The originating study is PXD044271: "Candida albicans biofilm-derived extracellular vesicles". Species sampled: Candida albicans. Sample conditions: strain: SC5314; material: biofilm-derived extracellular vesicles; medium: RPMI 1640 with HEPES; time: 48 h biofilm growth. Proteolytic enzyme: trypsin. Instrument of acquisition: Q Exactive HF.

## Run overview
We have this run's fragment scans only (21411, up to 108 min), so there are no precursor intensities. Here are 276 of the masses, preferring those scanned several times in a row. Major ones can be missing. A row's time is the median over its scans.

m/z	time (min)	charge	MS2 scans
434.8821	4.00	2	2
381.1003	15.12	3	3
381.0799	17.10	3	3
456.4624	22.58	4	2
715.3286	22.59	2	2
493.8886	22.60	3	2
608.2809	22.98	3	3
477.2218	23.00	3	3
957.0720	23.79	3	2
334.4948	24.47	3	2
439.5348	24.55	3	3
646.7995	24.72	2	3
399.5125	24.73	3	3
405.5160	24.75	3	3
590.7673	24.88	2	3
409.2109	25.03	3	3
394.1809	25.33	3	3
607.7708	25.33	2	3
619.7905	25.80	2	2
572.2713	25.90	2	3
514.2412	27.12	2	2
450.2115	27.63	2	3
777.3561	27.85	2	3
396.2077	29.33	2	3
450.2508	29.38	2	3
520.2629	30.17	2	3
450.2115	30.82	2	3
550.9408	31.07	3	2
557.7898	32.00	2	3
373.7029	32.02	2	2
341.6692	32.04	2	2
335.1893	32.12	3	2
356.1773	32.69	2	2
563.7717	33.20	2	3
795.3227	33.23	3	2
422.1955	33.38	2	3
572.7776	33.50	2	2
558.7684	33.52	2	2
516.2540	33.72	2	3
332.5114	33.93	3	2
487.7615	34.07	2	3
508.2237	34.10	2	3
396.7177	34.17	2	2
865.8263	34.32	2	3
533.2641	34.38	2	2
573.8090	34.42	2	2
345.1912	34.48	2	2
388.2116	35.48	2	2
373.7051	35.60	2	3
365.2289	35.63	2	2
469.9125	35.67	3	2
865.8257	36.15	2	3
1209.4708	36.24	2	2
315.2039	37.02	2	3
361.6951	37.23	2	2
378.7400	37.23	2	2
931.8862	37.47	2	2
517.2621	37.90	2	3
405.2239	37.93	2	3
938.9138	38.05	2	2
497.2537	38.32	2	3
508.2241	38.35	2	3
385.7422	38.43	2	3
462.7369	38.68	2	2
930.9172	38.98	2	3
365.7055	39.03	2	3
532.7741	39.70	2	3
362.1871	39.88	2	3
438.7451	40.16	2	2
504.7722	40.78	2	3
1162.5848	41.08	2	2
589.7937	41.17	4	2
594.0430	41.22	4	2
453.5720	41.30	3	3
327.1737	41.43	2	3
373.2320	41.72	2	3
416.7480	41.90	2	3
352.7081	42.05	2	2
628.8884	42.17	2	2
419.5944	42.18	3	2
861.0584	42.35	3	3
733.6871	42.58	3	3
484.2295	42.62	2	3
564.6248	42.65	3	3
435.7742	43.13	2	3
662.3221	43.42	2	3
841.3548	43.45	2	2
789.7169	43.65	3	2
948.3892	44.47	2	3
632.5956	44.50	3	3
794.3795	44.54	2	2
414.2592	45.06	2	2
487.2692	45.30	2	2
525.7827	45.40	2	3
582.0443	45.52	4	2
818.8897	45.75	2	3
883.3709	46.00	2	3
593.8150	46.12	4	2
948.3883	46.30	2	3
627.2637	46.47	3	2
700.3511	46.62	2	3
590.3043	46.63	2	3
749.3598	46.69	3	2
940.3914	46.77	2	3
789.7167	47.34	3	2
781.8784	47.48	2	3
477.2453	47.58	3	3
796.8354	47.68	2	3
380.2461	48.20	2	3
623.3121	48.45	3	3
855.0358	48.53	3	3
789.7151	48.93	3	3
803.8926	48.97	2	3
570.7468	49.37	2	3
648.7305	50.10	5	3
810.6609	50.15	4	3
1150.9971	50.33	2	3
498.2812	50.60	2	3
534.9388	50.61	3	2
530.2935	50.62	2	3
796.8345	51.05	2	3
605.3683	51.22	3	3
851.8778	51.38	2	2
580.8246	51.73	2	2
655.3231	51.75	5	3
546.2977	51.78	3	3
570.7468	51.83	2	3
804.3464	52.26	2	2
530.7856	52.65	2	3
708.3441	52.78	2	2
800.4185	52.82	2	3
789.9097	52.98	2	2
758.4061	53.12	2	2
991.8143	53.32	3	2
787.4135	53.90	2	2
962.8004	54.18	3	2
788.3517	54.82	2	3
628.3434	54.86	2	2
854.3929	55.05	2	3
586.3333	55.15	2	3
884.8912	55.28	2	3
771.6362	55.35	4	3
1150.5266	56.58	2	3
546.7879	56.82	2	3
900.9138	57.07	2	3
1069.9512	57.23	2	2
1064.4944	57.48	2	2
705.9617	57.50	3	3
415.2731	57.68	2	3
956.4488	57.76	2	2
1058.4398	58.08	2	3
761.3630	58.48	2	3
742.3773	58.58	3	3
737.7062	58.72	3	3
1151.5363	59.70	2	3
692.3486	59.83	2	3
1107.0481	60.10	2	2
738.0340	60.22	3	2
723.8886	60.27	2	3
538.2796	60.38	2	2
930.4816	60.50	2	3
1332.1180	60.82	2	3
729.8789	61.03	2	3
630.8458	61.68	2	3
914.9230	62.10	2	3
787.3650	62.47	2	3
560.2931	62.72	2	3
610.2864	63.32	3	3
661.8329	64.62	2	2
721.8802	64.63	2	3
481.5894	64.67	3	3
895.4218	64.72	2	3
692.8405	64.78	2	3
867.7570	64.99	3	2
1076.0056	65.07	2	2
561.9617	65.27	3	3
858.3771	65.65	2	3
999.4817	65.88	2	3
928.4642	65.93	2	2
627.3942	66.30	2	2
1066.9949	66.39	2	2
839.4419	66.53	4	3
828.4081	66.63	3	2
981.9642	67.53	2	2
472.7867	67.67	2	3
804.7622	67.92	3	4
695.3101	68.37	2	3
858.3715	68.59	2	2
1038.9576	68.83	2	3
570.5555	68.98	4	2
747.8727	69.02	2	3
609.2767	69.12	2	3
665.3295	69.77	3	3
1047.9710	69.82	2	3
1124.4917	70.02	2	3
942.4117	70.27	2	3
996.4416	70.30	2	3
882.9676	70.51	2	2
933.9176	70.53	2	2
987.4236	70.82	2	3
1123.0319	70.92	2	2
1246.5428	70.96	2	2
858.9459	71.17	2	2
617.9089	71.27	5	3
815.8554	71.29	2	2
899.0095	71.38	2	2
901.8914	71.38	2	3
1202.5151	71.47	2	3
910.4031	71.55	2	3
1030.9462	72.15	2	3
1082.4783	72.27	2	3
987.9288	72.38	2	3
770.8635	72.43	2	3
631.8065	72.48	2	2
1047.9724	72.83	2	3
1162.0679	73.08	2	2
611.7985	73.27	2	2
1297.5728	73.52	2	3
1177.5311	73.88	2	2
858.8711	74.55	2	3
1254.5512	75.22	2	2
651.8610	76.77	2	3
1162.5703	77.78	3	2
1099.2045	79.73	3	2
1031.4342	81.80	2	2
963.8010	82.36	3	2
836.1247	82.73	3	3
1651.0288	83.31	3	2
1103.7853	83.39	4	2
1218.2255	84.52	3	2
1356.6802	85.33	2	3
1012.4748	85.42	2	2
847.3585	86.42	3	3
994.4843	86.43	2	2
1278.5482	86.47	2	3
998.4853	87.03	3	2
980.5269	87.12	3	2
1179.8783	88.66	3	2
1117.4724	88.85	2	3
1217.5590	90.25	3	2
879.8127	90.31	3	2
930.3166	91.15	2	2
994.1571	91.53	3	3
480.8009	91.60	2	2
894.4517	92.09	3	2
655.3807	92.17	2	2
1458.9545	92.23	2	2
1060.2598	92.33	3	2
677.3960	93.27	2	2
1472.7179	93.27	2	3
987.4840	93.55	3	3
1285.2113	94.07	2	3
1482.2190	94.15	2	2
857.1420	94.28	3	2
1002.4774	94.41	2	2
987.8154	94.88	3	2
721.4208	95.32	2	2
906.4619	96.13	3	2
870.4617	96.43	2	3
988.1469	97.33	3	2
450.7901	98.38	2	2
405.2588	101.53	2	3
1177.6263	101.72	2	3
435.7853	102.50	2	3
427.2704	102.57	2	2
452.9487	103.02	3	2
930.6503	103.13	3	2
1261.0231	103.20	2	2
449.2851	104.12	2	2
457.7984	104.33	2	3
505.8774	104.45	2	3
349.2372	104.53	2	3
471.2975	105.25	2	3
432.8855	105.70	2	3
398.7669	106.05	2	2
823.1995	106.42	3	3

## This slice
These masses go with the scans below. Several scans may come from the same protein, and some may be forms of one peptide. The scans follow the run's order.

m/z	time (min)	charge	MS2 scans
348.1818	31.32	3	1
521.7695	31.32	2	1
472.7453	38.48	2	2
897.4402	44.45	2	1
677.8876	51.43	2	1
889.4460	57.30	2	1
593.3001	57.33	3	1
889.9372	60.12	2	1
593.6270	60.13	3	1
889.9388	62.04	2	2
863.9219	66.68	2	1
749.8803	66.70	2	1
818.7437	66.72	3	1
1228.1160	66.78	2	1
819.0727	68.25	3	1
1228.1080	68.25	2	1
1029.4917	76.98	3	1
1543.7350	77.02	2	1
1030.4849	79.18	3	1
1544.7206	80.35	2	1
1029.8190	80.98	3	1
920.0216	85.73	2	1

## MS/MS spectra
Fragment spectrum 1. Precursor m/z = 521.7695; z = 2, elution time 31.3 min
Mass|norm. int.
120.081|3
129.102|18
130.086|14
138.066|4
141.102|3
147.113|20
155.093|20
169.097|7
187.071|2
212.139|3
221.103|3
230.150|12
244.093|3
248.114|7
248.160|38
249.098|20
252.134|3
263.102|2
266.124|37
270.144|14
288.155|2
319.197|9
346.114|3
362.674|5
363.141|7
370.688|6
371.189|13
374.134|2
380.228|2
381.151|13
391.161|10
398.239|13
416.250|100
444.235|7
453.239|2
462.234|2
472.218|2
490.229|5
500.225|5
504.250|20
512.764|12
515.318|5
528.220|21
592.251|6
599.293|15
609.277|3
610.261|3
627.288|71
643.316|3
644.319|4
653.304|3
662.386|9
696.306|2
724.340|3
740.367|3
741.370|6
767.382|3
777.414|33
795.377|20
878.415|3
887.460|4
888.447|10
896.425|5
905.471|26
Best candidate: HQDFVPATK (confidence 99%)
Fragment matches: 147.113 is y1 +K; 248.160 is y2 +T; 319.197 is y3 +A; 416.250 is y4 +P; 515.318 is y5 +V; 662.386 is y6 +F; 777.414 is y7 +D; 905.471 is y8 +Q; 453.239 is y8++; 266.124 is b2 +HQ; 381.151 is b3 +D; 528.220 is b4 +F; 627.288 is b5 +V; 724.340 is b6 +P; 362.674 is b6++; 795.377 is b7 +A; 896.425 is b8 +T; 129.102 is y1-H2O; 130.086 is y1-NH3; 230.150 is y2-H2O; 398.239 is y4-H2O; 887.460 is y8-H2O; 888.447 is y8-NH3; 444.235 is y8-H2O++; 248.114 is b2-H2O; 249.098 is b2-NH3; 363.141 is b3-H2O; 609.277 is b5-H2O; 610.261 is b5-NH3; 878.415 is b8-H2O; 500.225 is a4; 599.293 is a5; 767.382 is a7; 512.764 is precursor-H2O++; 141.102 is PA-CO internal; 169.097 is PA internal; 244.093 is QD internal; 252.134 is PAT-H2O internal; 263.102 is DF internal; 270.144 is PAT internal; 391.161 is QDF internal; 490.229 is QDFV internal; 120.081 is imm(F)

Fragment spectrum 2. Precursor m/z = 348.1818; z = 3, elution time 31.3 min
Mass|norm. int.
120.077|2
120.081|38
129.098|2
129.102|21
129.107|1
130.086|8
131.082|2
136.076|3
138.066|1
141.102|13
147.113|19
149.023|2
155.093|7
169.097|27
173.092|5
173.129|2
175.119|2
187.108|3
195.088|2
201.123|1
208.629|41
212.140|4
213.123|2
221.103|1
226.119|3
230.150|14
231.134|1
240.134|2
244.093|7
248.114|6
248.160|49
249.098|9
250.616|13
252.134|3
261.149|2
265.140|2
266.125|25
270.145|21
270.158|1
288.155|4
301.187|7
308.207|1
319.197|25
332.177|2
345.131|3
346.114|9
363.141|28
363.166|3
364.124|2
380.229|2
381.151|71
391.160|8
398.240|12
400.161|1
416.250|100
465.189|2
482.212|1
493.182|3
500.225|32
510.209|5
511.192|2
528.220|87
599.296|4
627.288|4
Same neutral mass as scan 1, in a different charge state and at about the same time. Shared peaks include that scan's b2, b3, b4, b5, y1, y2, y3 and y4.
Best candidate: HQDFVPATK (confidence 99%)
Fragment matches: 147.113 is y1 +K; 248.160 is y2 +T; 319.197 is y3 +A; 416.250 is y4 +P; 208.629 is y4++; 266.125 is b2 +HQ; 381.151 is b3 +D; 528.220 is b4 +F; 627.288 is b5 +V; 129.102 is y1-H2O; 130.086 is y1-NH3; 230.150 is y2-H2O; 231.134 is y2-NH3; 301.187 is y3-H2O; 398.240 is y4-H2O; 248.114 is b2-H2O; 249.098 is b2-NH3; 363.141 is b3-H2O; 364.124 is b3-NH3; 510.209 is b4-H2O; 511.192 is b4-NH3; 500.225 is a4; 599.296 is a5; 141.102 is PA-CO internal; 169.097 is PA internal; 173.092 is AT internal; 244.093 is QD internal; 252.134 is PAT-H2O internal; 270.145 is PAT internal; 391.160 is QDF internal; 120.081 is imm(F)

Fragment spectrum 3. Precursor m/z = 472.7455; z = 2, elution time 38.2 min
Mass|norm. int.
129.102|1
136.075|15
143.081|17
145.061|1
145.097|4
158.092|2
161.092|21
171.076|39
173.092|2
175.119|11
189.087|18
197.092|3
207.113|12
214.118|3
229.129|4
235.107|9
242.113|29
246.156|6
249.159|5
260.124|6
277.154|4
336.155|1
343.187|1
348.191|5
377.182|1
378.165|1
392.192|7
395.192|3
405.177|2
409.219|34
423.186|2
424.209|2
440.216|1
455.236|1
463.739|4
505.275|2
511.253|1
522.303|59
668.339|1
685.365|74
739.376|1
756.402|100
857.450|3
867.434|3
Best candidate: STAYLYAR (confidence 99%)
Fragment matches: 175.119 is y1 +R; 246.156 is y2 +A; 409.219 is y3 +Y; 522.303 is y4 +L; 685.365 is y5 +Y; 343.187 is y5++; 756.402 is y6 +A; 857.450 is y7 +T; 189.087 is b2 +ST; 260.124 is b3 +A; 423.186 is b4 +Y; 158.092 is y1-NH3; 229.129 is y2-NH3; 392.192 is y3-NH3; 505.275 is y4-NH3; 668.339 is y5-NH3; 739.376 is y6-NH3; 171.076 is b2-H2O; 242.113 is b3-H2O; 405.177 is b4-H2O; 161.092 is a2; 395.192 is a4; 463.739 is precursor-H2O++; 145.097 is TA-CO internal; 173.092 is TA internal; 207.113 is AY-CO internal; 235.107 is AY internal; 249.159 is YL-CO internal; 277.154 is YL internal; 336.155 is TAY internal; 348.191 is AYL internal; 440.216 is YLY internal; 511.253 is AYLY internal; 136.075 is imm(Y)

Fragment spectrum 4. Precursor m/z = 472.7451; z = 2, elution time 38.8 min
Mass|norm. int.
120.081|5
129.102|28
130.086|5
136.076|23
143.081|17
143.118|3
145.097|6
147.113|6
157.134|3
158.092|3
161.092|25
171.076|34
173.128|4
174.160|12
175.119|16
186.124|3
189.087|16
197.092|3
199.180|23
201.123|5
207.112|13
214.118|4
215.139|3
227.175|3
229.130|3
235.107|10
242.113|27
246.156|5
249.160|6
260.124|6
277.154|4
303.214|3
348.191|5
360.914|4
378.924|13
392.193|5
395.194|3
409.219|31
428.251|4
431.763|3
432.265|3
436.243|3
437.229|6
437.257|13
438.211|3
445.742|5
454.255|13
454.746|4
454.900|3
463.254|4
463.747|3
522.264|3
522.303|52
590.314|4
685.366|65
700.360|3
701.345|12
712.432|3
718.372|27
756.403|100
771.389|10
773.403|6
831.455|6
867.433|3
Same precursor as scan 3. The peaks in common include scan 3's b2, b3, y1, y2, y3, y4, y5 and y6.
Best candidate: STAYLYAR (confidence 99%)
Fragment matches: 175.119 is y1 +R; 246.156 is y2 +A; 409.219 is y3 +Y; 522.303 is y4 +L; 685.366 is y5 +Y; 756.403 is y6 +A; 189.087 is b2 +ST; 260.124 is b3 +A; 158.092 is y1-NH3; 229.130 is y2-NH3; 392.193 is y3-NH3; 171.076 is b2-H2O; 242.113 is b3-H2O; 161.092 is a2; 207.112 is AY-CO internal; 235.107 is AY internal; 249.160 is YL-CO internal; 277.154 is YL internal; 348.191 is AYL internal; 136.076 is imm(Y)

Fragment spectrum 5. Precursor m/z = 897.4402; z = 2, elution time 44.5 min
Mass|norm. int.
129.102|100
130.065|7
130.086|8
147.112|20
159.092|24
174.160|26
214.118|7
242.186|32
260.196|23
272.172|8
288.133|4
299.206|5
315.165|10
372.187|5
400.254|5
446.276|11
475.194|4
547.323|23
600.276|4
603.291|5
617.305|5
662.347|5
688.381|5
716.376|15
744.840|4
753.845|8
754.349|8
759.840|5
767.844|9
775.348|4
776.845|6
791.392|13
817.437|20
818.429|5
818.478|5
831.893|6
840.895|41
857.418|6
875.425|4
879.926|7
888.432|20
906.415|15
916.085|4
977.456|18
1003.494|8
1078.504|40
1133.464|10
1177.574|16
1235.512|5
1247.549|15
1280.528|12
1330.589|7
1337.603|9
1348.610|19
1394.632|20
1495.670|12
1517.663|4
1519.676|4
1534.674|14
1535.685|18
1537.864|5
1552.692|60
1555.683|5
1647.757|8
Best candidate: IKGTGC[Carbamidomethyl]VTADEDTWIK (confidence 99%)
Fragment matches: 147.112 is y1 +K; 260.196 is y2 +I; 446.276 is y3 +W; 547.323 is y4 +T; 662.347 is y5 +D; 791.392 is y6 +E; 906.415 is y7 +D; 977.456 is y8 +A; 1078.504 is y9 +T; 1177.574 is y10 +V; 1337.603 is y11 +C[Carbamidomethyl]; 1394.632 is y12 +G; 1495.670 is y13 +T; 1552.692 is y14 +G; 776.845 is y14++; 840.895 is y15++ +K; 242.186 is b2 +IK; 299.206 is b3 +G; 400.254 is b4 +T; 617.305 is b6 +GC[Carbamidomethyl]; 716.376 is b7 +V; 1003.494 is b10 +TAD; 1247.549 is b12 +ED; 1348.610 is b13 +T; 1534.674 is b14 +W; 767.844 is b14++; 1647.757 is b15 +I; 129.102 is y1-H2O; 130.086 is y1-NH3; 831.893 is y15-H2O++; 600.276 is b6-NH3; 1330.589 is b13-H2O; 1517.663 is b14-NH3; 688.381 is a7; 888.432 is precursor-H2O++; 288.133 is TW internal; 159.092 is imm(W); 1535.685 is b14 iso1

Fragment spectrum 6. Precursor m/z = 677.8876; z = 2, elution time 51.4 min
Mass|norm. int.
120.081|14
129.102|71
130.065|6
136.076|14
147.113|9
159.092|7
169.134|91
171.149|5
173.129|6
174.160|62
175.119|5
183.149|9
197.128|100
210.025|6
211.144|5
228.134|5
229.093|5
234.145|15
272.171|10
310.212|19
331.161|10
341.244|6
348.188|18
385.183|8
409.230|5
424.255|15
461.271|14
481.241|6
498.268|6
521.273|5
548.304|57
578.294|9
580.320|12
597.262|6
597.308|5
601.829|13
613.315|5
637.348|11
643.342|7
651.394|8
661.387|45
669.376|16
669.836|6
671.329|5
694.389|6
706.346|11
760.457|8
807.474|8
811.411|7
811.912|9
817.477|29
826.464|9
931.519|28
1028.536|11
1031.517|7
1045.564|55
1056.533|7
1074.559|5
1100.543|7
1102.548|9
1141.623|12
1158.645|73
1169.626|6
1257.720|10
Best candidate: PVINNGVISLNSK (confidence 99%)
Fragment matches: 147.113 is y1 +K; 234.145 is y2 +S; 348.188 is y3 +N; 461.271 is y4 +L; 548.304 is y5 +S; 661.387 is y6 +I; 760.457 is y7 +V; 817.477 is y8 +G; 931.519 is y9 +N; 1045.564 is y10 +N; 1158.645 is y11 +I; 1257.720 is y12 +V; 197.128 is b2 +PV; 310.212 is b3 +I; 424.255 is b4 +N; 694.389 is b7 +NGV; 807.474 is b8 +I; 129.102 is y1-H2O; 331.161 is y3-NH3; 1028.536 is y10-NH3; 1141.623 is y11-NH3; 521.273 is b5-NH3; 578.294 is b6-NH3; 169.134 is a2; 669.376 is precursor-NH3++; 228.134 is IN internal; 229.093 is NN internal; 385.183 is NNGV internal

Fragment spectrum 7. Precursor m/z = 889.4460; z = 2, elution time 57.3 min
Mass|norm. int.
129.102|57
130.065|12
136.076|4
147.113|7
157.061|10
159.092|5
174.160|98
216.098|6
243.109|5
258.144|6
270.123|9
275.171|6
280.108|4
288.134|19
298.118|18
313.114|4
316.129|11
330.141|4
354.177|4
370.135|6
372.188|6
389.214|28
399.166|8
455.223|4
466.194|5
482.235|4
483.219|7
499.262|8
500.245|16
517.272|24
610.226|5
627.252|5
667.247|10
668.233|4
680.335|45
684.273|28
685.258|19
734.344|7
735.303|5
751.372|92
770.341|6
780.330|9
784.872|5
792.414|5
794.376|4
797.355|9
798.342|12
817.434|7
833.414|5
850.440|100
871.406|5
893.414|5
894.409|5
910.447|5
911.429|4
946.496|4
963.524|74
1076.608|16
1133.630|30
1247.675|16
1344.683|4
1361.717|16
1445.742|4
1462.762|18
Best candidate: EWTNNGLIVAYQNQK (confidence 99%)
Fragment matches: 147.113 is y1 +K; 275.171 is y2 +Q; 389.214 is y3 +N; 517.272 is y4 +Q; 680.335 is y5 +Y; 751.372 is y6 +A; 850.440 is y7 +V; 963.524 is y8 +I; 1076.608 is y9 +L; 1133.630 is y10 +G; 1247.675 is y11 +N; 1361.717 is y12 +N; 1462.762 is y13 +T; 316.129 is b2 +EW; 129.102 is y1-H2O; 258.144 is y2-NH3; 372.188 is y3-NH3; 499.262 is y4-H2O; 500.245 is y4-NH3; 734.344 is y6-NH3; 833.414 is y7-NH3; 946.496 is y8-NH3; 1344.683 is y12-NH3; 1445.742 is y13-NH3; 298.118 is b2-H2O; 399.166 is b3-H2O; 627.252 is b5-H2O; 684.273 is b6-H2O; 685.258 is b6-NH3; 797.355 is b7-H2O; 798.342 is b7-NH3; 910.447 is b8-H2O; 911.429 is b8-NH3; 288.134 is a2; 216.098 is TN internal; 243.109 is QN internal; 330.141 is TNN internal; 136.076 is imm(Y); 159.092 is imm(W)

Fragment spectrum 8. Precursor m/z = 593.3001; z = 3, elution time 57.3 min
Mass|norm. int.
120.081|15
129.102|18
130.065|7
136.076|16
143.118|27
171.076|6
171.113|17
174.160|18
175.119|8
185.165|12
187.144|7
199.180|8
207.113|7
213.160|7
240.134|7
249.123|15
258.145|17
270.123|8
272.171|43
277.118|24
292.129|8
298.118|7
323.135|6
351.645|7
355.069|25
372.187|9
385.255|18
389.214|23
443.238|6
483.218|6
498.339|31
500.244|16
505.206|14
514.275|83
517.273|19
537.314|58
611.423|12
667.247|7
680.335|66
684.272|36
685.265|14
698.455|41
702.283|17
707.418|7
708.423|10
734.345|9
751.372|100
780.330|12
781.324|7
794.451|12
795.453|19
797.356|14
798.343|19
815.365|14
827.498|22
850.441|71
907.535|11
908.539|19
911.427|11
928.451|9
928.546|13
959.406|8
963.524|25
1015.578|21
Same neutral mass as scan 7, in a different charge state and at about the same time. Recurring here: scan 7's y3, y4, y5, y6, y7 and y8.
Best candidate: EWTNNGLIVAYQNQK (confidence 99%)
Fragment matches: 389.214 is y3 +NQK; 517.273 is y4 +Q; 680.335 is y5 +Y; 751.372 is y6 +A; 850.441 is y7 +V; 963.524 is y8 +I; 702.283 is b6; 815.365 is b7 +L; 928.451 is b8 +I; 129.102 is y1-H2O; 258.145 is y2-NH3; 372.187 is y3-NH3; 500.244 is y4-NH3; 734.345 is y6-NH3; 298.118 is b2-H2O; 684.272 is b6-H2O; 797.356 is b7-H2O; 798.343 is b7-NH3; 911.427 is b8-NH3; 143.118 is GL-CO internal; 171.113 is GL internal; 185.165 is IV-CO internal; 213.160 is IV internal; 292.129 is YQ internal; 136.076 is imm(Y)

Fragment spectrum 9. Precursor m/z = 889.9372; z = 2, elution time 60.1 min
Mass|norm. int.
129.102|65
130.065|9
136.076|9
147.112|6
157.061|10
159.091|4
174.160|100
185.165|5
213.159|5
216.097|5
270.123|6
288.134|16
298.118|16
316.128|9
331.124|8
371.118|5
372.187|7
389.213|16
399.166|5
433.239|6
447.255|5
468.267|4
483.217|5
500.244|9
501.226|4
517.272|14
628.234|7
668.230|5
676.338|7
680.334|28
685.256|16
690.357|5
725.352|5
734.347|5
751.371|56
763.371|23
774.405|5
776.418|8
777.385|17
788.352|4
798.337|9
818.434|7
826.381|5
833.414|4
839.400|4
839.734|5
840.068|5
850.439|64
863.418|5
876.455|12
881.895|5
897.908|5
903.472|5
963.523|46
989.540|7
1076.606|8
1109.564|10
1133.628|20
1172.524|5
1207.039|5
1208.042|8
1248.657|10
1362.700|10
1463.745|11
Against scan 8, the neutral mass is about 0.98 Da heavier. Recurring here: that scan's y3, y4, y5, y6, y7 and y8.
Best candidate: EWTNN[Deamidated]GLIVAYQNQK (confidence 98%)
Fragment matches: 147.112 is y1 +K; 389.213 is y3 +NQ; 517.272 is y4 +Q; 680.334 is y5 +Y; 751.371 is y6 +A; 850.439 is y7 +V; 963.523 is y8 +I; 1076.606 is y9 +L; 1133.628 is y10 +G; 1248.657 is y11 +N[Deamidated]; 1362.700 is y12 +N; 1463.745 is y13 +T; 316.128 is b2 +EW; 129.102 is y1-H2O; 372.187 is y3-NH3; 500.244 is y4-NH3; 734.347 is y6-NH3; 833.414 is y7-NH3; 298.118 is b2-H2O; 399.166 is b3-H2O; 628.234 is b5-H2O; 685.256 is b6-H2O; 798.337 is b7-H2O; 288.134 is a2; 185.165 is IV-CO internal; 213.159 is IV internal; 216.097 is TN internal; 331.124 is TNN[Deamidated] internal; 447.255 is IVAY internal; 136.076 is imm(Y); 159.091 is imm(W)

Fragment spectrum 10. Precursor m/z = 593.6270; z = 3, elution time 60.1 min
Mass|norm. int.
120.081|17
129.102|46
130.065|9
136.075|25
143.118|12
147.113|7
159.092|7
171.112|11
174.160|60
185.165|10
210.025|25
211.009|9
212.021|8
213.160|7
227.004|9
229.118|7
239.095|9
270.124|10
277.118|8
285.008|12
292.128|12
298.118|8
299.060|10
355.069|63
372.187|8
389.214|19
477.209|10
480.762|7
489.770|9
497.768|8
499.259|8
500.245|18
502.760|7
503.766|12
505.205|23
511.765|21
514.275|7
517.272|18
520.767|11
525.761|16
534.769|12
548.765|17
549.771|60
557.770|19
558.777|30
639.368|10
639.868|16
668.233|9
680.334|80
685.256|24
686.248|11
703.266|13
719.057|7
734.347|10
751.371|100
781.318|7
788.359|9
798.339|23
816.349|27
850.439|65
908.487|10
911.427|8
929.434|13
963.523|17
Same neutral mass as scan 9, in a different charge state and at about the same time. Recurring here: that scan's y1, y3, y4, y5, y6, y7 and y8.
Best candidate: EWTNN[Deamidated]GLIVAYQNQK (confidence 65%); or EWTN[Deamidated]NGLIVAYQNQK (confidence 30%)
Fragment matches under the best match: 147.113 is y1 +K; 389.214 is y3 +NQ; 517.272 is y4 +Q; 680.334 is y5 +Y; 751.371 is y6 +A; 850.439 is y7 +V; 963.523 is y8 +I; 703.266 is b6; 816.349 is b7 +L; 929.434 is b8 +I; 129.102 is y1-H2O; 372.187 is y3-NH3; 499.259 is y4-H2O; 500.245 is y4-NH3; 734.347 is y6-NH3; 298.118 is b2-H2O; 685.256 is b6-H2O; 798.339 is b7-H2O; 911.427 is b8-H2O; 788.359 is a7; 143.118 is GL-CO internal; 171.112 is GL internal; 185.165 is IV-CO internal; 213.160 is IV internal; 292.128 is YQ internal; 477.209 is AYQN internal; 136.075 is imm(Y); 159.092 is imm(W)

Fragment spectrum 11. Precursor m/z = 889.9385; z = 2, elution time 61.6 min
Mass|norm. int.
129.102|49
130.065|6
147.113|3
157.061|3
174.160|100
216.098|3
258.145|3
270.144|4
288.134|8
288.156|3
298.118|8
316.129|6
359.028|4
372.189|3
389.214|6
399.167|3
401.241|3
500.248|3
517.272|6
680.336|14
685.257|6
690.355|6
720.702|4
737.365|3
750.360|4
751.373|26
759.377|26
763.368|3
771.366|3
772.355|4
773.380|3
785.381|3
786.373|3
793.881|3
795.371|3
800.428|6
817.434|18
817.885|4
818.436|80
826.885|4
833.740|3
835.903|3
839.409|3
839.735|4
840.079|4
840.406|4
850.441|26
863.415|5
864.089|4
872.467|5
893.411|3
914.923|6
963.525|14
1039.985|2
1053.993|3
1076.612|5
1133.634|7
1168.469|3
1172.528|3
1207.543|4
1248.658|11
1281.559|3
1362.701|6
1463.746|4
Same precursor as scan 9. Shared peaks include that scan's y6, y7, y8, y9, y10, y11, y12 and y13.
Best candidate: EWTNN[Deamidated]GLIVAYQNQK (confidence 98%)
Fragment matches: 147.113 is y1 +K; 389.214 is y3 +NQ; 517.272 is y4 +Q; 680.336 is y5 +Y; 751.373 is y6 +A; 850.441 is y7 +V; 963.525 is y8 +I; 1076.612 is y9 +L; 1133.634 is y10 +G; 1248.658 is y11 +N[Deamidated]; 1362.701 is y12 +N; 1463.746 is y13 +T; 316.129 is b2 +EW; 129.102 is y1-H2O; 258.145 is y2-NH3; 372.189 is y3-NH3; 500.248 is y4-NH3; 298.118 is b2-H2O; 399.167 is b3-H2O; 685.257 is b6-H2O; 288.134 is a2

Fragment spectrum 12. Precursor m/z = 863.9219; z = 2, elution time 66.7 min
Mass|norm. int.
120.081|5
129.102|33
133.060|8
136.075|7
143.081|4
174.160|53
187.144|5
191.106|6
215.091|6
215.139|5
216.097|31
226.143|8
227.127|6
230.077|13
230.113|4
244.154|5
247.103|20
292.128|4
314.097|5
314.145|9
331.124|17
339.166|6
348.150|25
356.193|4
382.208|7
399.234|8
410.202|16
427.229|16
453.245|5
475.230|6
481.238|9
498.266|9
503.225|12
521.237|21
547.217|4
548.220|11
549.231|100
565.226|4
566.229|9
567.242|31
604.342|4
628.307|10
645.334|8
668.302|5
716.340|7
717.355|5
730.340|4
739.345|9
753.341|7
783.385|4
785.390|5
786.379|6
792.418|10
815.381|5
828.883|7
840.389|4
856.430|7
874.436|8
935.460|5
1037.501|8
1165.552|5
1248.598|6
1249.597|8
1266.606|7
Best candidate: AAGNIAFGTAYQTITNN (confidence 99%)
Fragment matches: 133.060 is y1 +N; 247.103 is y2 +N; 348.150 is y3 +T; 143.081 is b2 +AA; 314.145 is b4 +GN; 427.229 is b5 +I; 498.266 is b6 +A; 645.334 is b7 +F; 874.436 is b10 +GTA; 1037.501 is b11 +Y; 1165.552 is b12 +Q; 1266.606 is b13 +T; 230.077 is y2-NH3; 331.124 is y3-NH3; 410.202 is b5-NH3; 481.238 is b6-NH3; 628.307 is b7-NH3; 785.390 is b9-H2O; 786.379 is b9-NH3; 856.430 is b10-H2O; 1248.598 is b13-H2O; 399.234 is a5; 230.113 is GTA internal; 356.193 is AGNI internal; 120.081 is imm(F); 136.075 is imm(Y); 1249.597 is b13-H2O iso1

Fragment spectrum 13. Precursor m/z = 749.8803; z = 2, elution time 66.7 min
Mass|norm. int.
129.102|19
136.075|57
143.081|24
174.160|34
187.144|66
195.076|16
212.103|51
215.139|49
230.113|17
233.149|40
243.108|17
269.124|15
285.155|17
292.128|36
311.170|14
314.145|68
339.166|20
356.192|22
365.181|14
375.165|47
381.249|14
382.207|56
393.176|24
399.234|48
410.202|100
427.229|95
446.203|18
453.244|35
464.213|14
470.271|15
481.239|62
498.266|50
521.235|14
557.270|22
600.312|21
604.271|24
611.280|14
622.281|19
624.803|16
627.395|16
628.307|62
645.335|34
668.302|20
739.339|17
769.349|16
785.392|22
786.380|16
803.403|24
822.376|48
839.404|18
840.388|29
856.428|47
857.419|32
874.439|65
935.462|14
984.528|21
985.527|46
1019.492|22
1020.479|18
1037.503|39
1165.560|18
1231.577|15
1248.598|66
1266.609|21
Against scan 12, the neutral mass is about 228.08 Da lighter. Shared peaks include scan 12's b4, b5, b6, b7, b10, b11, b12 and b13.
Best candidate: AAGNIAFGTAYQTIT (confidence 99%)
Fragment matches: 233.149 is y2 +IT; 143.081 is b2 +AA; 314.145 is b4 +GN; 427.229 is b5 +I; 498.266 is b6 +A; 645.335 is b7 +F; 803.403 is b9 +GT; 874.439 is b10 +A; 1037.503 is b11 +Y; 1165.560 is b12 +Q; 1266.609 is b13 +T; 215.139 is y2-H2O; 410.202 is b5-NH3; 481.239 is b6-NH3; 628.307 is b7-NH3; 785.392 is b9-H2O; 786.380 is b9-NH3; 856.428 is b10-H2O; 857.419 is b10-NH3; 1019.492 is b11-H2O; 1020.479 is b11-NH3; 1248.598 is b13-H2O; 399.234 is a5; 470.271 is a6; 212.103 is QT-H2O internal; 230.113 is QT internal; 243.108 is AGN internal; 285.155 is GNI internal; 292.128 is YQ internal; 356.192 is AGNI internal; 375.165 is YQT-H2O internal; 393.176 is YQT internal; 464.213 is TAYQ internal; 136.075 is imm(Y)

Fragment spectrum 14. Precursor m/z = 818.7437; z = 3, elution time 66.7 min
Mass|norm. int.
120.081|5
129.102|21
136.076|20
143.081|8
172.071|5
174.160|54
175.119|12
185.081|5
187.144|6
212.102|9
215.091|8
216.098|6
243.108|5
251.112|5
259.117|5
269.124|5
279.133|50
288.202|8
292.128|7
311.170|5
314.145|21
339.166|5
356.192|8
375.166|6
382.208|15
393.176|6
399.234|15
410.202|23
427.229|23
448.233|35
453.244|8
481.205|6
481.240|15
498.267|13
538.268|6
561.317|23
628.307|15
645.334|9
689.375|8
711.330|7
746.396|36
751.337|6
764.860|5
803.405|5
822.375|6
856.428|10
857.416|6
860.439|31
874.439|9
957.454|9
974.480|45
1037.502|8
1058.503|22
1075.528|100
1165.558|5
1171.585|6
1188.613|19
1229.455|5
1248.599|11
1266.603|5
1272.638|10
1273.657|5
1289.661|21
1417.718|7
Compared with scan 12, this peptide measures about 727.38 Da heavier. The peaks in common include scan 12's b4, b5, b6, b7, b10, b11, b12 and b13. Shifted by that mass: that scan's y1 to 860.439 (y7 here), y2 to 974.480 (y8 here), y3 to 1075.528 (y9 here).
Best candidate: AAGNIAFGTAYQTITNNGQIC[Carbamidomethyl]LR (confidence 99%)
Fragment matches: 175.119 is y1 +R; 288.202 is y2 +L; 448.233 is y3 +C[Carbamidomethyl]; 561.317 is y4 +I; 689.375 is y5 +Q; 746.396 is y6 +G; 860.439 is y7 +N; 974.480 is y8 +N; 1075.528 is y9 +T; 538.268 is y9++; 1188.613 is y10 +I; 1289.661 is y11 +T; 1417.718 is y12 +Q; 143.081 is b2 +AA; 314.145 is b4 +GN; 427.229 is b5 +I; 498.267 is b6 +A; 645.334 is b7 +F; 803.405 is b9 +GT; 874.439 is b10 +A; 1037.502 is b11 +Y; 1165.558 is b12 +Q; 1266.603 is b13 +T; 957.454 is y8-NH3; 1058.503 is y9-NH3; 1171.585 is y10-NH3; 1272.638 is y11-NH3; 410.202 is b5-NH3; 481.240 is b6-NH3; 628.307 is b7-NH3; 856.428 is b10-H2O; 857.416 is b10-NH3; 1248.599 is b13-H2O; 399.234 is a5; 172.071 is GN internal; 216.098 is TN internal; 243.108 is AGN internal; 292.128 is YQ internal; 356.192 is AGNI internal; 375.166 is YQT-H2O internal; 393.176 is YQT internal; 120.081 is imm(F); 136.076 is imm(Y)

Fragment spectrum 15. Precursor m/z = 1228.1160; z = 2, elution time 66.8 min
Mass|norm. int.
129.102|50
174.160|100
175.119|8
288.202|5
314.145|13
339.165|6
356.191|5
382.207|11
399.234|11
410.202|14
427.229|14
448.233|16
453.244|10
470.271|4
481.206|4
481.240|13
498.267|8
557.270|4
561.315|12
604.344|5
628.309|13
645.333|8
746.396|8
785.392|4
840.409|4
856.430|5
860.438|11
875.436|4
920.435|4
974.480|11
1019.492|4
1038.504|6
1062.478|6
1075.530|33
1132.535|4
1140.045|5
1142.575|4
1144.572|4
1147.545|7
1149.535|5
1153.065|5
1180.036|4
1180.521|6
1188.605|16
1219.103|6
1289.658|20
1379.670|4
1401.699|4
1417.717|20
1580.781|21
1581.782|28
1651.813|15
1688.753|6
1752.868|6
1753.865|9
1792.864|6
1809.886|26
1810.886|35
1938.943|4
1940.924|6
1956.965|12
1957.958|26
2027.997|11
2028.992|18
Best candidate: AAGNIAFGTAYQTITNNGQIC[Carbamidomethyl]LR as its M+1 isotope (confidence 99%)
Fragment matches: 175.119 is y1 +R; 288.202 is y2 +L; 448.233 is y3 +C[Carbamidomethyl]; 561.315 is y4 +I; 746.396 is y6 +GQ; 860.438 is y7 +N; 974.480 is y8 +N; 1075.530 is y9 +T; 1188.605 is y10 +I; 1289.658 is y11 +T; 1417.717 is y12 +Q; 1580.781 is y13 +Y; 1651.813 is y14 +A; 1752.868 is y15 +T; 1809.886 is y16 +G; 1956.965 is y17 +F; 2027.997 is y18 +A; 314.145 is b4; 427.229 is b5 +I; 498.267 is b6 +A; 645.333 is b7 +F; 1792.864 is y16-NH3; 1938.943 is y17-H2O; 410.202 is b5-NH3; 481.240 is b6-NH3; 628.309 is b7-NH3; 785.392 is b9-H2O; 856.430 is b10-H2O; 1019.492 is b11-H2O; 1147.545 is b12-H2O; 399.234 is a5; 470.271 is a6; 1219.103 is precursor-NH3++; 356.191 is AGNI internal; 1581.782 is y13 iso1; 1753.865 is y15 iso1; 1810.886 is y16 iso1; 1957.958 is y17 iso1; 2028.992 is y18 iso1

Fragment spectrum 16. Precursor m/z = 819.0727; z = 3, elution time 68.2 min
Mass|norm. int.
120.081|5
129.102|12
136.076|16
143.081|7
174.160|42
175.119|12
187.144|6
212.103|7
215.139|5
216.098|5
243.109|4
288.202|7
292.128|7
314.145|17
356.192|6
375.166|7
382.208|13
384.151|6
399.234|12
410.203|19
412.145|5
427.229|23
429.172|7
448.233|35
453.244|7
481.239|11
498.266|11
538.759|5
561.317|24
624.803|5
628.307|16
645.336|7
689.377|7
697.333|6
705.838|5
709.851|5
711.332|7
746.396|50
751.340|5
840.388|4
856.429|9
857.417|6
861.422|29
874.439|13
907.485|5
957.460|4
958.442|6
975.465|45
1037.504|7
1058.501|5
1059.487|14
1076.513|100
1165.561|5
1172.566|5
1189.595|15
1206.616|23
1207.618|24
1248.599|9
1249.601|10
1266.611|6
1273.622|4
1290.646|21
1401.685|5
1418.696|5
Compared with scan 14, the neutral mass is about 0.99 Da heavier. The peaks in common include scan 14's b12, b13, y1, y2, y3, y4, y5 and y6. Shifted by that mass, divided by the ion's charge: that scan's y7 to 861.422, y8 to 975.465, y9 to 1076.513, y9++ to 538.759, y10 to 1189.595.
Best candidate: AAGNIAFGTAYQTITNN[Deamidated]GQIC[Carbamidomethyl]LR (confidence 99%)
Fragment matches: 175.119 is y1 +R; 288.202 is y2 +L; 448.233 is y3 +C[Carbamidomethyl]; 561.317 is y4 +I; 689.377 is y5 +Q; 746.396 is y6 +G; 861.422 is y7 +N[Deamidated]; 975.465 is y8 +N; 1076.513 is y9 +T; 538.759 is y9++; 1189.595 is y10 +I; 1290.646 is y11 +T; 1418.696 is y12 +Q; 709.851 is y12++; 143.081 is b2 +AA; 314.145 is b4 +GN; 427.229 is b5 +I; 498.266 is b6 +A; 645.336 is b7 +F; 874.439 is b10 +GTA; 1037.504 is b11 +Y; 1165.561 is b12 +Q; 1266.611 is b13 +T; 958.442 is y8-NH3; 1058.501 is y9-H2O; 1059.487 is y9-NH3; 1172.566 is y10-NH3; 1273.622 is y11-NH3; 1401.685 is y12-NH3; 410.203 is b5-NH3; 481.239 is b6-NH3; 628.307 is b7-NH3; 856.429 is b10-H2O; 857.417 is b10-NH3; 1248.599 is b13-H2O; 399.234 is a5; 187.144 is TI-CO internal; 215.139 is TI internal; 216.098 is TN internal; 243.109 is AGN internal; 292.128 is YQ internal; 356.192 is AGNI internal; 120.081 is imm(F); 136.076 is imm(Y); 1249.601 is b13-H2O iso1

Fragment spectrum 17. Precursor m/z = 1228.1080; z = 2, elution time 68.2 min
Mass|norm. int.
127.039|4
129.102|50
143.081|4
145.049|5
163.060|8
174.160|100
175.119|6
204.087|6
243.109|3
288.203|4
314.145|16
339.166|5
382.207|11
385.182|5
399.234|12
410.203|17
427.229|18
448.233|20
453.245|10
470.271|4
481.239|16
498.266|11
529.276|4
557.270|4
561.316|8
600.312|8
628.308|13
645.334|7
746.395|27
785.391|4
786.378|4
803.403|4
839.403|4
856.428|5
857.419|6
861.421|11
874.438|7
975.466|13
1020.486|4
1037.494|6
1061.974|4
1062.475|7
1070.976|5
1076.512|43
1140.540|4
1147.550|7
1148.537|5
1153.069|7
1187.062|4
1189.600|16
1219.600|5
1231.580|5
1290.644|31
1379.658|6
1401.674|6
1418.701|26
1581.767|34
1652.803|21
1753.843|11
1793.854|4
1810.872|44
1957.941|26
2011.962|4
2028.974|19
The same neutral mass as scan 16, at another charge and at about the same time. The peaks in common include that scan's y4, y6, y7, y8, y9, y10, y11 and y12.
Best candidate: AAGNIAFGTAYQTITNN[Deamidated]GQIC[Carbamidomethyl]LR (confidence 99%)
Fragment matches: 175.119 is y1 +R; 288.203 is y2 +L; 448.233 is y3 +C[Carbamidomethyl]; 561.316 is y4 +I; 746.395 is y6 +GQ; 861.421 is y7 +N[Deamidated]; 975.466 is y8 +N; 1076.512 is y9 +T; 1189.600 is y10 +I; 1290.644 is y11 +T; 1418.701 is y12 +Q; 1581.767 is y13 +Y; 1652.803 is y14 +A; 1753.843 is y15 +T; 1810.872 is y16 +G; 1957.941 is y17 +F; 2028.974 is y18 +A; 143.081 is b2 +AA; 314.145 is b4 +GN; 427.229 is b5 +I; 498.266 is b6 +A; 645.334 is b7 +F; 803.403 is b9 +GT; 874.438 is b10 +A; 1037.494 is b11 +Y; 1401.674 is y12-NH3; 1793.854 is y16-NH3; 2011.962 is y18-NH3; 410.203 is b5-NH3; 481.239 is b6-NH3; 628.308 is b7-NH3; 785.391 is b9-H2O; 786.378 is b9-NH3; 856.428 is b10-H2O; 857.419 is b10-NH3; 1020.486 is b11-NH3; 1147.550 is b12-H2O; 1148.537 is b12-NH3; 399.234 is a5; 470.271 is a6; 1219.600 is precursor-NH3++; 243.109 is AGN internal

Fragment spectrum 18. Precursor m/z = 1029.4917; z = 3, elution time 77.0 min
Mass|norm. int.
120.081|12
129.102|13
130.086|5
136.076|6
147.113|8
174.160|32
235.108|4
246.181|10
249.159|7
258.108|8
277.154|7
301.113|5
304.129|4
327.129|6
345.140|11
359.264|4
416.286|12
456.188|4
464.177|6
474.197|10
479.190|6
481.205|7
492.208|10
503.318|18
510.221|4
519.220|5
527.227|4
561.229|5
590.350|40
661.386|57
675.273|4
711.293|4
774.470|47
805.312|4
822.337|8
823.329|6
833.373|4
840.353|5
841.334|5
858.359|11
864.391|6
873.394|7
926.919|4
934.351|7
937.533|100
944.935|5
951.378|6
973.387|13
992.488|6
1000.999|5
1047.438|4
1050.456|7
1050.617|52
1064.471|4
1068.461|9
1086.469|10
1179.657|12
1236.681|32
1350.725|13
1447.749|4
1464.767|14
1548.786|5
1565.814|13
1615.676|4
Best candidate: SSTSFSNFDIGGSSFTNNGEIYLASSGLVK (confidence 99%)
Fragment matches: 147.113 is y1 +K; 246.181 is y2 +V; 359.264 is y3 +L; 416.286 is y4 +G; 503.318 is y5 +S; 590.350 is y6 +S; 661.386 is y7 +A; 774.470 is y8 +L; 937.533 is y9 +Y; 1050.617 is y10 +I; 1179.657 is y11 +E; 1236.681 is y12 +G; 1350.725 is y13 +N; 1464.767 is y14 +N; 1565.814 is y15 +T; 1000.999 is y20++; 510.221 is b5; 711.293 is b7 +SN; 858.359 is b8 +F; 973.387 is b9 +D; 1086.469 is b10 +I; 129.102 is y1-H2O; 130.086 is y1-NH3; 1447.749 is y14-NH3; 1548.786 is y15-NH3; 992.488 is y20-NH3++; 258.108 is b3-H2O; 345.140 is b4-H2O; 492.208 is b5-H2O; 840.353 is b8-H2O; 841.334 is b8-NH3; 1068.461 is b10-H2O; 235.108 is SF internal; 249.159 is IY-CO internal; 277.154 is IY internal; 301.113 is NGE internal; 464.177 is SNFD internal; 120.081 is imm(F); 136.076 is imm(Y)

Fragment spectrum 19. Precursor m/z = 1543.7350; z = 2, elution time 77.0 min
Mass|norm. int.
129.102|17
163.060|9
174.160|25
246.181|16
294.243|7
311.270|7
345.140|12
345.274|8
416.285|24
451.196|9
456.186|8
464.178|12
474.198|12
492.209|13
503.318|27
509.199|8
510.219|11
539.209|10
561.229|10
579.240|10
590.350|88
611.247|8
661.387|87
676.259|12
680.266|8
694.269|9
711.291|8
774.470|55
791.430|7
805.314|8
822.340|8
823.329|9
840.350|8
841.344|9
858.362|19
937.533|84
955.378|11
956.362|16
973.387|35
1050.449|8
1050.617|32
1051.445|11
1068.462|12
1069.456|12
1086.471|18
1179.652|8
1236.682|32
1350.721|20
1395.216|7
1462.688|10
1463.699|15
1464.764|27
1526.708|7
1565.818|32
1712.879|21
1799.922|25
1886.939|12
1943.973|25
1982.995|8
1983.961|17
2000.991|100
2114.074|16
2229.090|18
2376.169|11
The same neutral mass as scan 18, at another charge and at about the same time. Recurring here: that scan's y8, y9, y10, y11, y12, y13, y14 and y15.
Best candidate: SSTSFSNFDIGGSSFTNNGEIYLASSGLVK (confidence 99%)
Fragment matches: 246.181 is y2 +VK; 416.285 is y4 +GL; 503.318 is y5 +S; 590.350 is y6 +S; 661.387 is y7 +A; 774.470 is y8 +L; 937.533 is y9 +Y; 1050.617 is y10 +I; 1179.652 is y11 +E; 1236.682 is y12 +G; 1350.721 is y13 +N; 1464.764 is y14 +N; 1565.818 is y15 +T; 1712.879 is y16 +F; 1799.922 is y17 +S; 1886.939 is y18 +S; 1943.973 is y19 +G; 2000.991 is y20 +G; 2114.074 is y21 +I; 2229.090 is y22 +D; 2376.169 is y23 +F; 510.219 is b5; 711.291 is b7 +SN; 858.362 is b8 +F; 973.387 is b9 +D; 1086.471 is b10 +I; 129.102 is y1-H2O; 1982.995 is y20-H2O; 1983.961 is y20-NH3; 345.140 is b4-H2O; 492.209 is b5-H2O; 579.240 is b6-H2O; 694.269 is b7-NH3; 840.350 is b8-H2O; 955.378 is b9-H2O; 956.362 is b9-NH3; 1068.462 is b10-H2O; 464.178 is SNFD internal

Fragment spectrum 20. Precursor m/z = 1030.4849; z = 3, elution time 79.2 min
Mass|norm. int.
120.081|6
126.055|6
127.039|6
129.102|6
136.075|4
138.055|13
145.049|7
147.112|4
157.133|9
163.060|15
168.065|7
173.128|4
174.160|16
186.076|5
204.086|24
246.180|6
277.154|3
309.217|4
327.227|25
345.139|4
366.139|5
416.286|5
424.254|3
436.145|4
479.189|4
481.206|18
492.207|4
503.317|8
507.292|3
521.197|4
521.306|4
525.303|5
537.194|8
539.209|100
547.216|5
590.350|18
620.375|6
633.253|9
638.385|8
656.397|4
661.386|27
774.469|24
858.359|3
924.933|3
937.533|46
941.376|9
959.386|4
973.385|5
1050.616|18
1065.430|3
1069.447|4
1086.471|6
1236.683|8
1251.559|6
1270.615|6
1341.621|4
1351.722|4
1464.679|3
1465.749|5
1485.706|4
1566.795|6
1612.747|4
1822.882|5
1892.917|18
Best candidate: SSTSFSNFDIGGSSFTNN[Deamidated]GEIYLASSGLVK as its M+2 isotope (confidence 85%)
Fragment matches: 147.112 is y1 +K; 246.180 is y2 +V; 416.286 is y4 +GL; 503.317 is y5 +S; 590.350 is y6 +S; 661.386 is y7 +A; 774.469 is y8 +L; 937.533 is y9 +Y; 1050.616 is y10 +I; 1236.683 is y12 +GE; 1465.749 is y14 +NN[Deamidated]; 1566.795 is y15 +T; 858.359 is b8; 973.385 is b9 +D; 1086.471 is b10 +I; 129.102 is y1-H2O; 345.139 is b4-H2O; 492.207 is b5-H2O; 1069.447 is b10-NH3; 120.081 is imm(F); 136.075 is imm(Y)

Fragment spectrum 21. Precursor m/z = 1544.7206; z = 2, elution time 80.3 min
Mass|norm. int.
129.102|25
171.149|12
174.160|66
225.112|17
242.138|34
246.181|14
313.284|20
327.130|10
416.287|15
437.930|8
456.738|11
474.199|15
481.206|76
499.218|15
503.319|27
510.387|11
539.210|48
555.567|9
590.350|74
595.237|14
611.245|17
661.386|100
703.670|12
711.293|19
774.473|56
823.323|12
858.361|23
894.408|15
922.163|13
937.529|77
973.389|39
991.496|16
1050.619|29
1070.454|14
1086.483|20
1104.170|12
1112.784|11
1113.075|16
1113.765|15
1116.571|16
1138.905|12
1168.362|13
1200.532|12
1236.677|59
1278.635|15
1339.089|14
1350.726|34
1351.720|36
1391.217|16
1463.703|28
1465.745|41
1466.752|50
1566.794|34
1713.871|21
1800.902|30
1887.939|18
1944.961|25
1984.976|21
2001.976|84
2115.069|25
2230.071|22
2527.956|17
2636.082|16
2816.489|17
Best candidate: SSTSFSNFDIGGSSFTNN[Deamidated]GEIYLASSGLVK as its M+1 isotope (confidence 70%); or SSTSFSNFDIGGSSFTN[Deamidated]NGEIYLASSGLVK as its M+1 isotope (confidence 20%)
Fragment matches under the best match: 246.181 is y2 +VK; 416.287 is y4 +GL; 503.319 is y5 +S; 590.350 is y6 +S; 661.386 is y7 +A; 774.473 is y8 +L; 937.529 is y9 +Y; 1050.619 is y10 +I; 1236.677 is y12 +GE; 1351.720 is y13 +N[Deamidated]; 1465.745 is y14 +N; 1566.794 is y15 +T; 1713.871 is y16 +F; 1800.902 is y17 +S; 1887.939 is y18 +S; 1944.961 is y19 +G; 2001.976 is y20 +G; 2115.069 is y21 +I; 2230.071 is y22 +D; 711.293 is b7; 858.361 is b8 +F; 973.389 is b9 +D; 1086.483 is b10 +I; 1200.532 is b12 +GG; 129.102 is y1-H2O; 1984.976 is y20-NH3; 1466.752 is y14 iso1

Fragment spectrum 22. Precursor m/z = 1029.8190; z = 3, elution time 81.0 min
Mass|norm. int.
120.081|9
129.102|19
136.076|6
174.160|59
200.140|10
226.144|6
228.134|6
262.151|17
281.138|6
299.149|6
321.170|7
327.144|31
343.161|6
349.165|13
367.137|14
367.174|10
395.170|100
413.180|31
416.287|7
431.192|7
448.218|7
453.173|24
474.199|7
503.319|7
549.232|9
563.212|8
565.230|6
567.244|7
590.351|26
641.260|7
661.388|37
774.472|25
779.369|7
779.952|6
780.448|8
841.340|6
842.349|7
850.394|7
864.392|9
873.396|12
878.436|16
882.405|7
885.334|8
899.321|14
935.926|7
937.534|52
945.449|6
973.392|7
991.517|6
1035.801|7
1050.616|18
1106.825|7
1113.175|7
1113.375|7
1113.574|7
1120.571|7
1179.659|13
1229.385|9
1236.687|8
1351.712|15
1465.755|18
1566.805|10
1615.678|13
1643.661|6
Relative to scan 19, this peptide measures about 0.98 Da heavier. Shared peaks include scan 19's y5, y6, y7, y8, y9, y10, y11 and y12. Moved by the same mass: scan 19's y13 to 1351.712, y14 to 1465.755, y15 to 1566.805.
Best candidate: SSTSFSNFDIGGSSFTNN[Deamidated]GEIYLASSGLVK (confidence 90%)
Fragment matches: 416.287 is y4; 503.319 is y5 +S; 590.351 is y6 +S; 661.388 is y7 +A; 774.472 is y8 +L; 937.534 is y9 +Y; 1050.616 is y10 +I; 1179.659 is y11 +E; 1236.687 is y12 +G; 1351.712 is y13 +N[Deamidated]; 1465.755 is y14 +N; 1566.805 is y15 +T; 973.392 is b9; 129.102 is y1-H2O; 841.340 is b8-NH3; 228.134 is IGG internal; 343.161 is DIGG internal; 120.081 is imm(F); 136.076 is imm(Y)

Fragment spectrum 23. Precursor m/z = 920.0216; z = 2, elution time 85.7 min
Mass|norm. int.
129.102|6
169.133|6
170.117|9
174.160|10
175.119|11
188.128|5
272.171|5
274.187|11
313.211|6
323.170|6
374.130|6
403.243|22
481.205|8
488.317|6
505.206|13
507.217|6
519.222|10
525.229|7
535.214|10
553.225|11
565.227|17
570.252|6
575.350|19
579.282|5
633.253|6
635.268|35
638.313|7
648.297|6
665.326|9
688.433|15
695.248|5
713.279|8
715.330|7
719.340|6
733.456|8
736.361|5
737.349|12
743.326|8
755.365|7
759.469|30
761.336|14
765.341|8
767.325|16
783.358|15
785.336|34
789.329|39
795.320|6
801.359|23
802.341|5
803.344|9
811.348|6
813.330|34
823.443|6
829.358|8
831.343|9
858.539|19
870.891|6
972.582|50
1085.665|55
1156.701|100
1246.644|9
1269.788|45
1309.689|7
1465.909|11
Best candidate: SDNGPVLALNVALSTLVR (confidence 99%)
Fragment matches: 175.119 is y1 +R; 274.187 is y2 +V; 488.317 is y4 +TL; 575.350 is y5 +S; 688.433 is y6 +L; 759.469 is y7 +A; 858.539 is y8 +V; 972.582 is y9 +N; 1085.665 is y10 +L; 1156.701 is y11 +A; 1269.788 is y12 +L; 1465.909 is y14 +PV; 733.456 is y14++; 374.130 is b4; 570.252 is b6 +PV; 553.225 is b6-NH3; 665.326 is b7-H2O; 736.361 is b8-H2O; 737.349 is b8-NH3

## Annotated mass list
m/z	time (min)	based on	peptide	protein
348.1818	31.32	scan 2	HQDFVPATK	HYR1
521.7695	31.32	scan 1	HQDFVPATK	HYR1
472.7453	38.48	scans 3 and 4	STAYLYAR	HYR1
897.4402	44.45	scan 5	IKGTGC[Carbamidomethyl]VTADEDTWIK	HYR1
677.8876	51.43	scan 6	PVINNGVISLNSK	HYR1
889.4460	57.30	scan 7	EWTNNGLIVAYQNQK	HYR1
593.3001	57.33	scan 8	EWTNNGLIVAYQNQK	HYR1
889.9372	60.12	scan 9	EWTNN[Deamidated]GLIVAYQNQK	HYR1
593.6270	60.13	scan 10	EWTNN[Deamidated]GLIVAYQNQK (site uncertain)	HYR1
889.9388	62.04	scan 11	EWTNN[Deamidated]GLIVAYQNQK	HYR1
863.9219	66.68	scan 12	AAGNIAFGTAYQTITNN	HYR1
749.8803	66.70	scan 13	AAGNIAFGTAYQTIT	HYR1
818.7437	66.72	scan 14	AAGNIAFGTAYQTITNNGQIC[Carbamidomethyl]LR	HYR1
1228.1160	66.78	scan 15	AAGNIAFGTAYQTITNNGQIC[Carbamidomethyl]LR as its M+1 isotope	HYR1
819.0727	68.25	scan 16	AAGNIAFGTAYQTITNN[Deamidated]GQIC[Carbamidomethyl]LR	HYR1
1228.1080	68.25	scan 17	AAGNIAFGTAYQTITNN[Deamidated]GQIC[Carbamidomethyl]LR	HYR1
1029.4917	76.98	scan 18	SSTSFSNFDIGGSSFTNNGEIYLASSGLVK	HYR1
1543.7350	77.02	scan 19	SSTSFSNFDIGGSSFTNNGEIYLASSGLVK	HYR1
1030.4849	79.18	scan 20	SSTSFSNFDIGGSSFTNN[Deamidated]GEIYLASSGLVK as its M+2 isotope	HYR1
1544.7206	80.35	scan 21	SSTSFSNFDIGGSSFTNN[Deamidated]GEIYLASSGLVK as its M+1 isotope (uncertain)	HYR1
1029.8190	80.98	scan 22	SSTSFSNFDIGGSSFTNN[Deamidated]GEIYLASSGLVK	HYR1
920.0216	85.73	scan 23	SDNGPVLALNVALSTLVR	HYR1

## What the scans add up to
- Scans 1, 2, 3, 4, 5, 6, 7, 8, 9, 10, 11, 12, 13, 14, 15, 16, 17, 18, 19, 20, 21, 22 and 23: 10 peptides of Hyphally regulated cell wall protein 1 (HYR1, Q5AL03). These scans cover residues 74-205 of its 919 residues.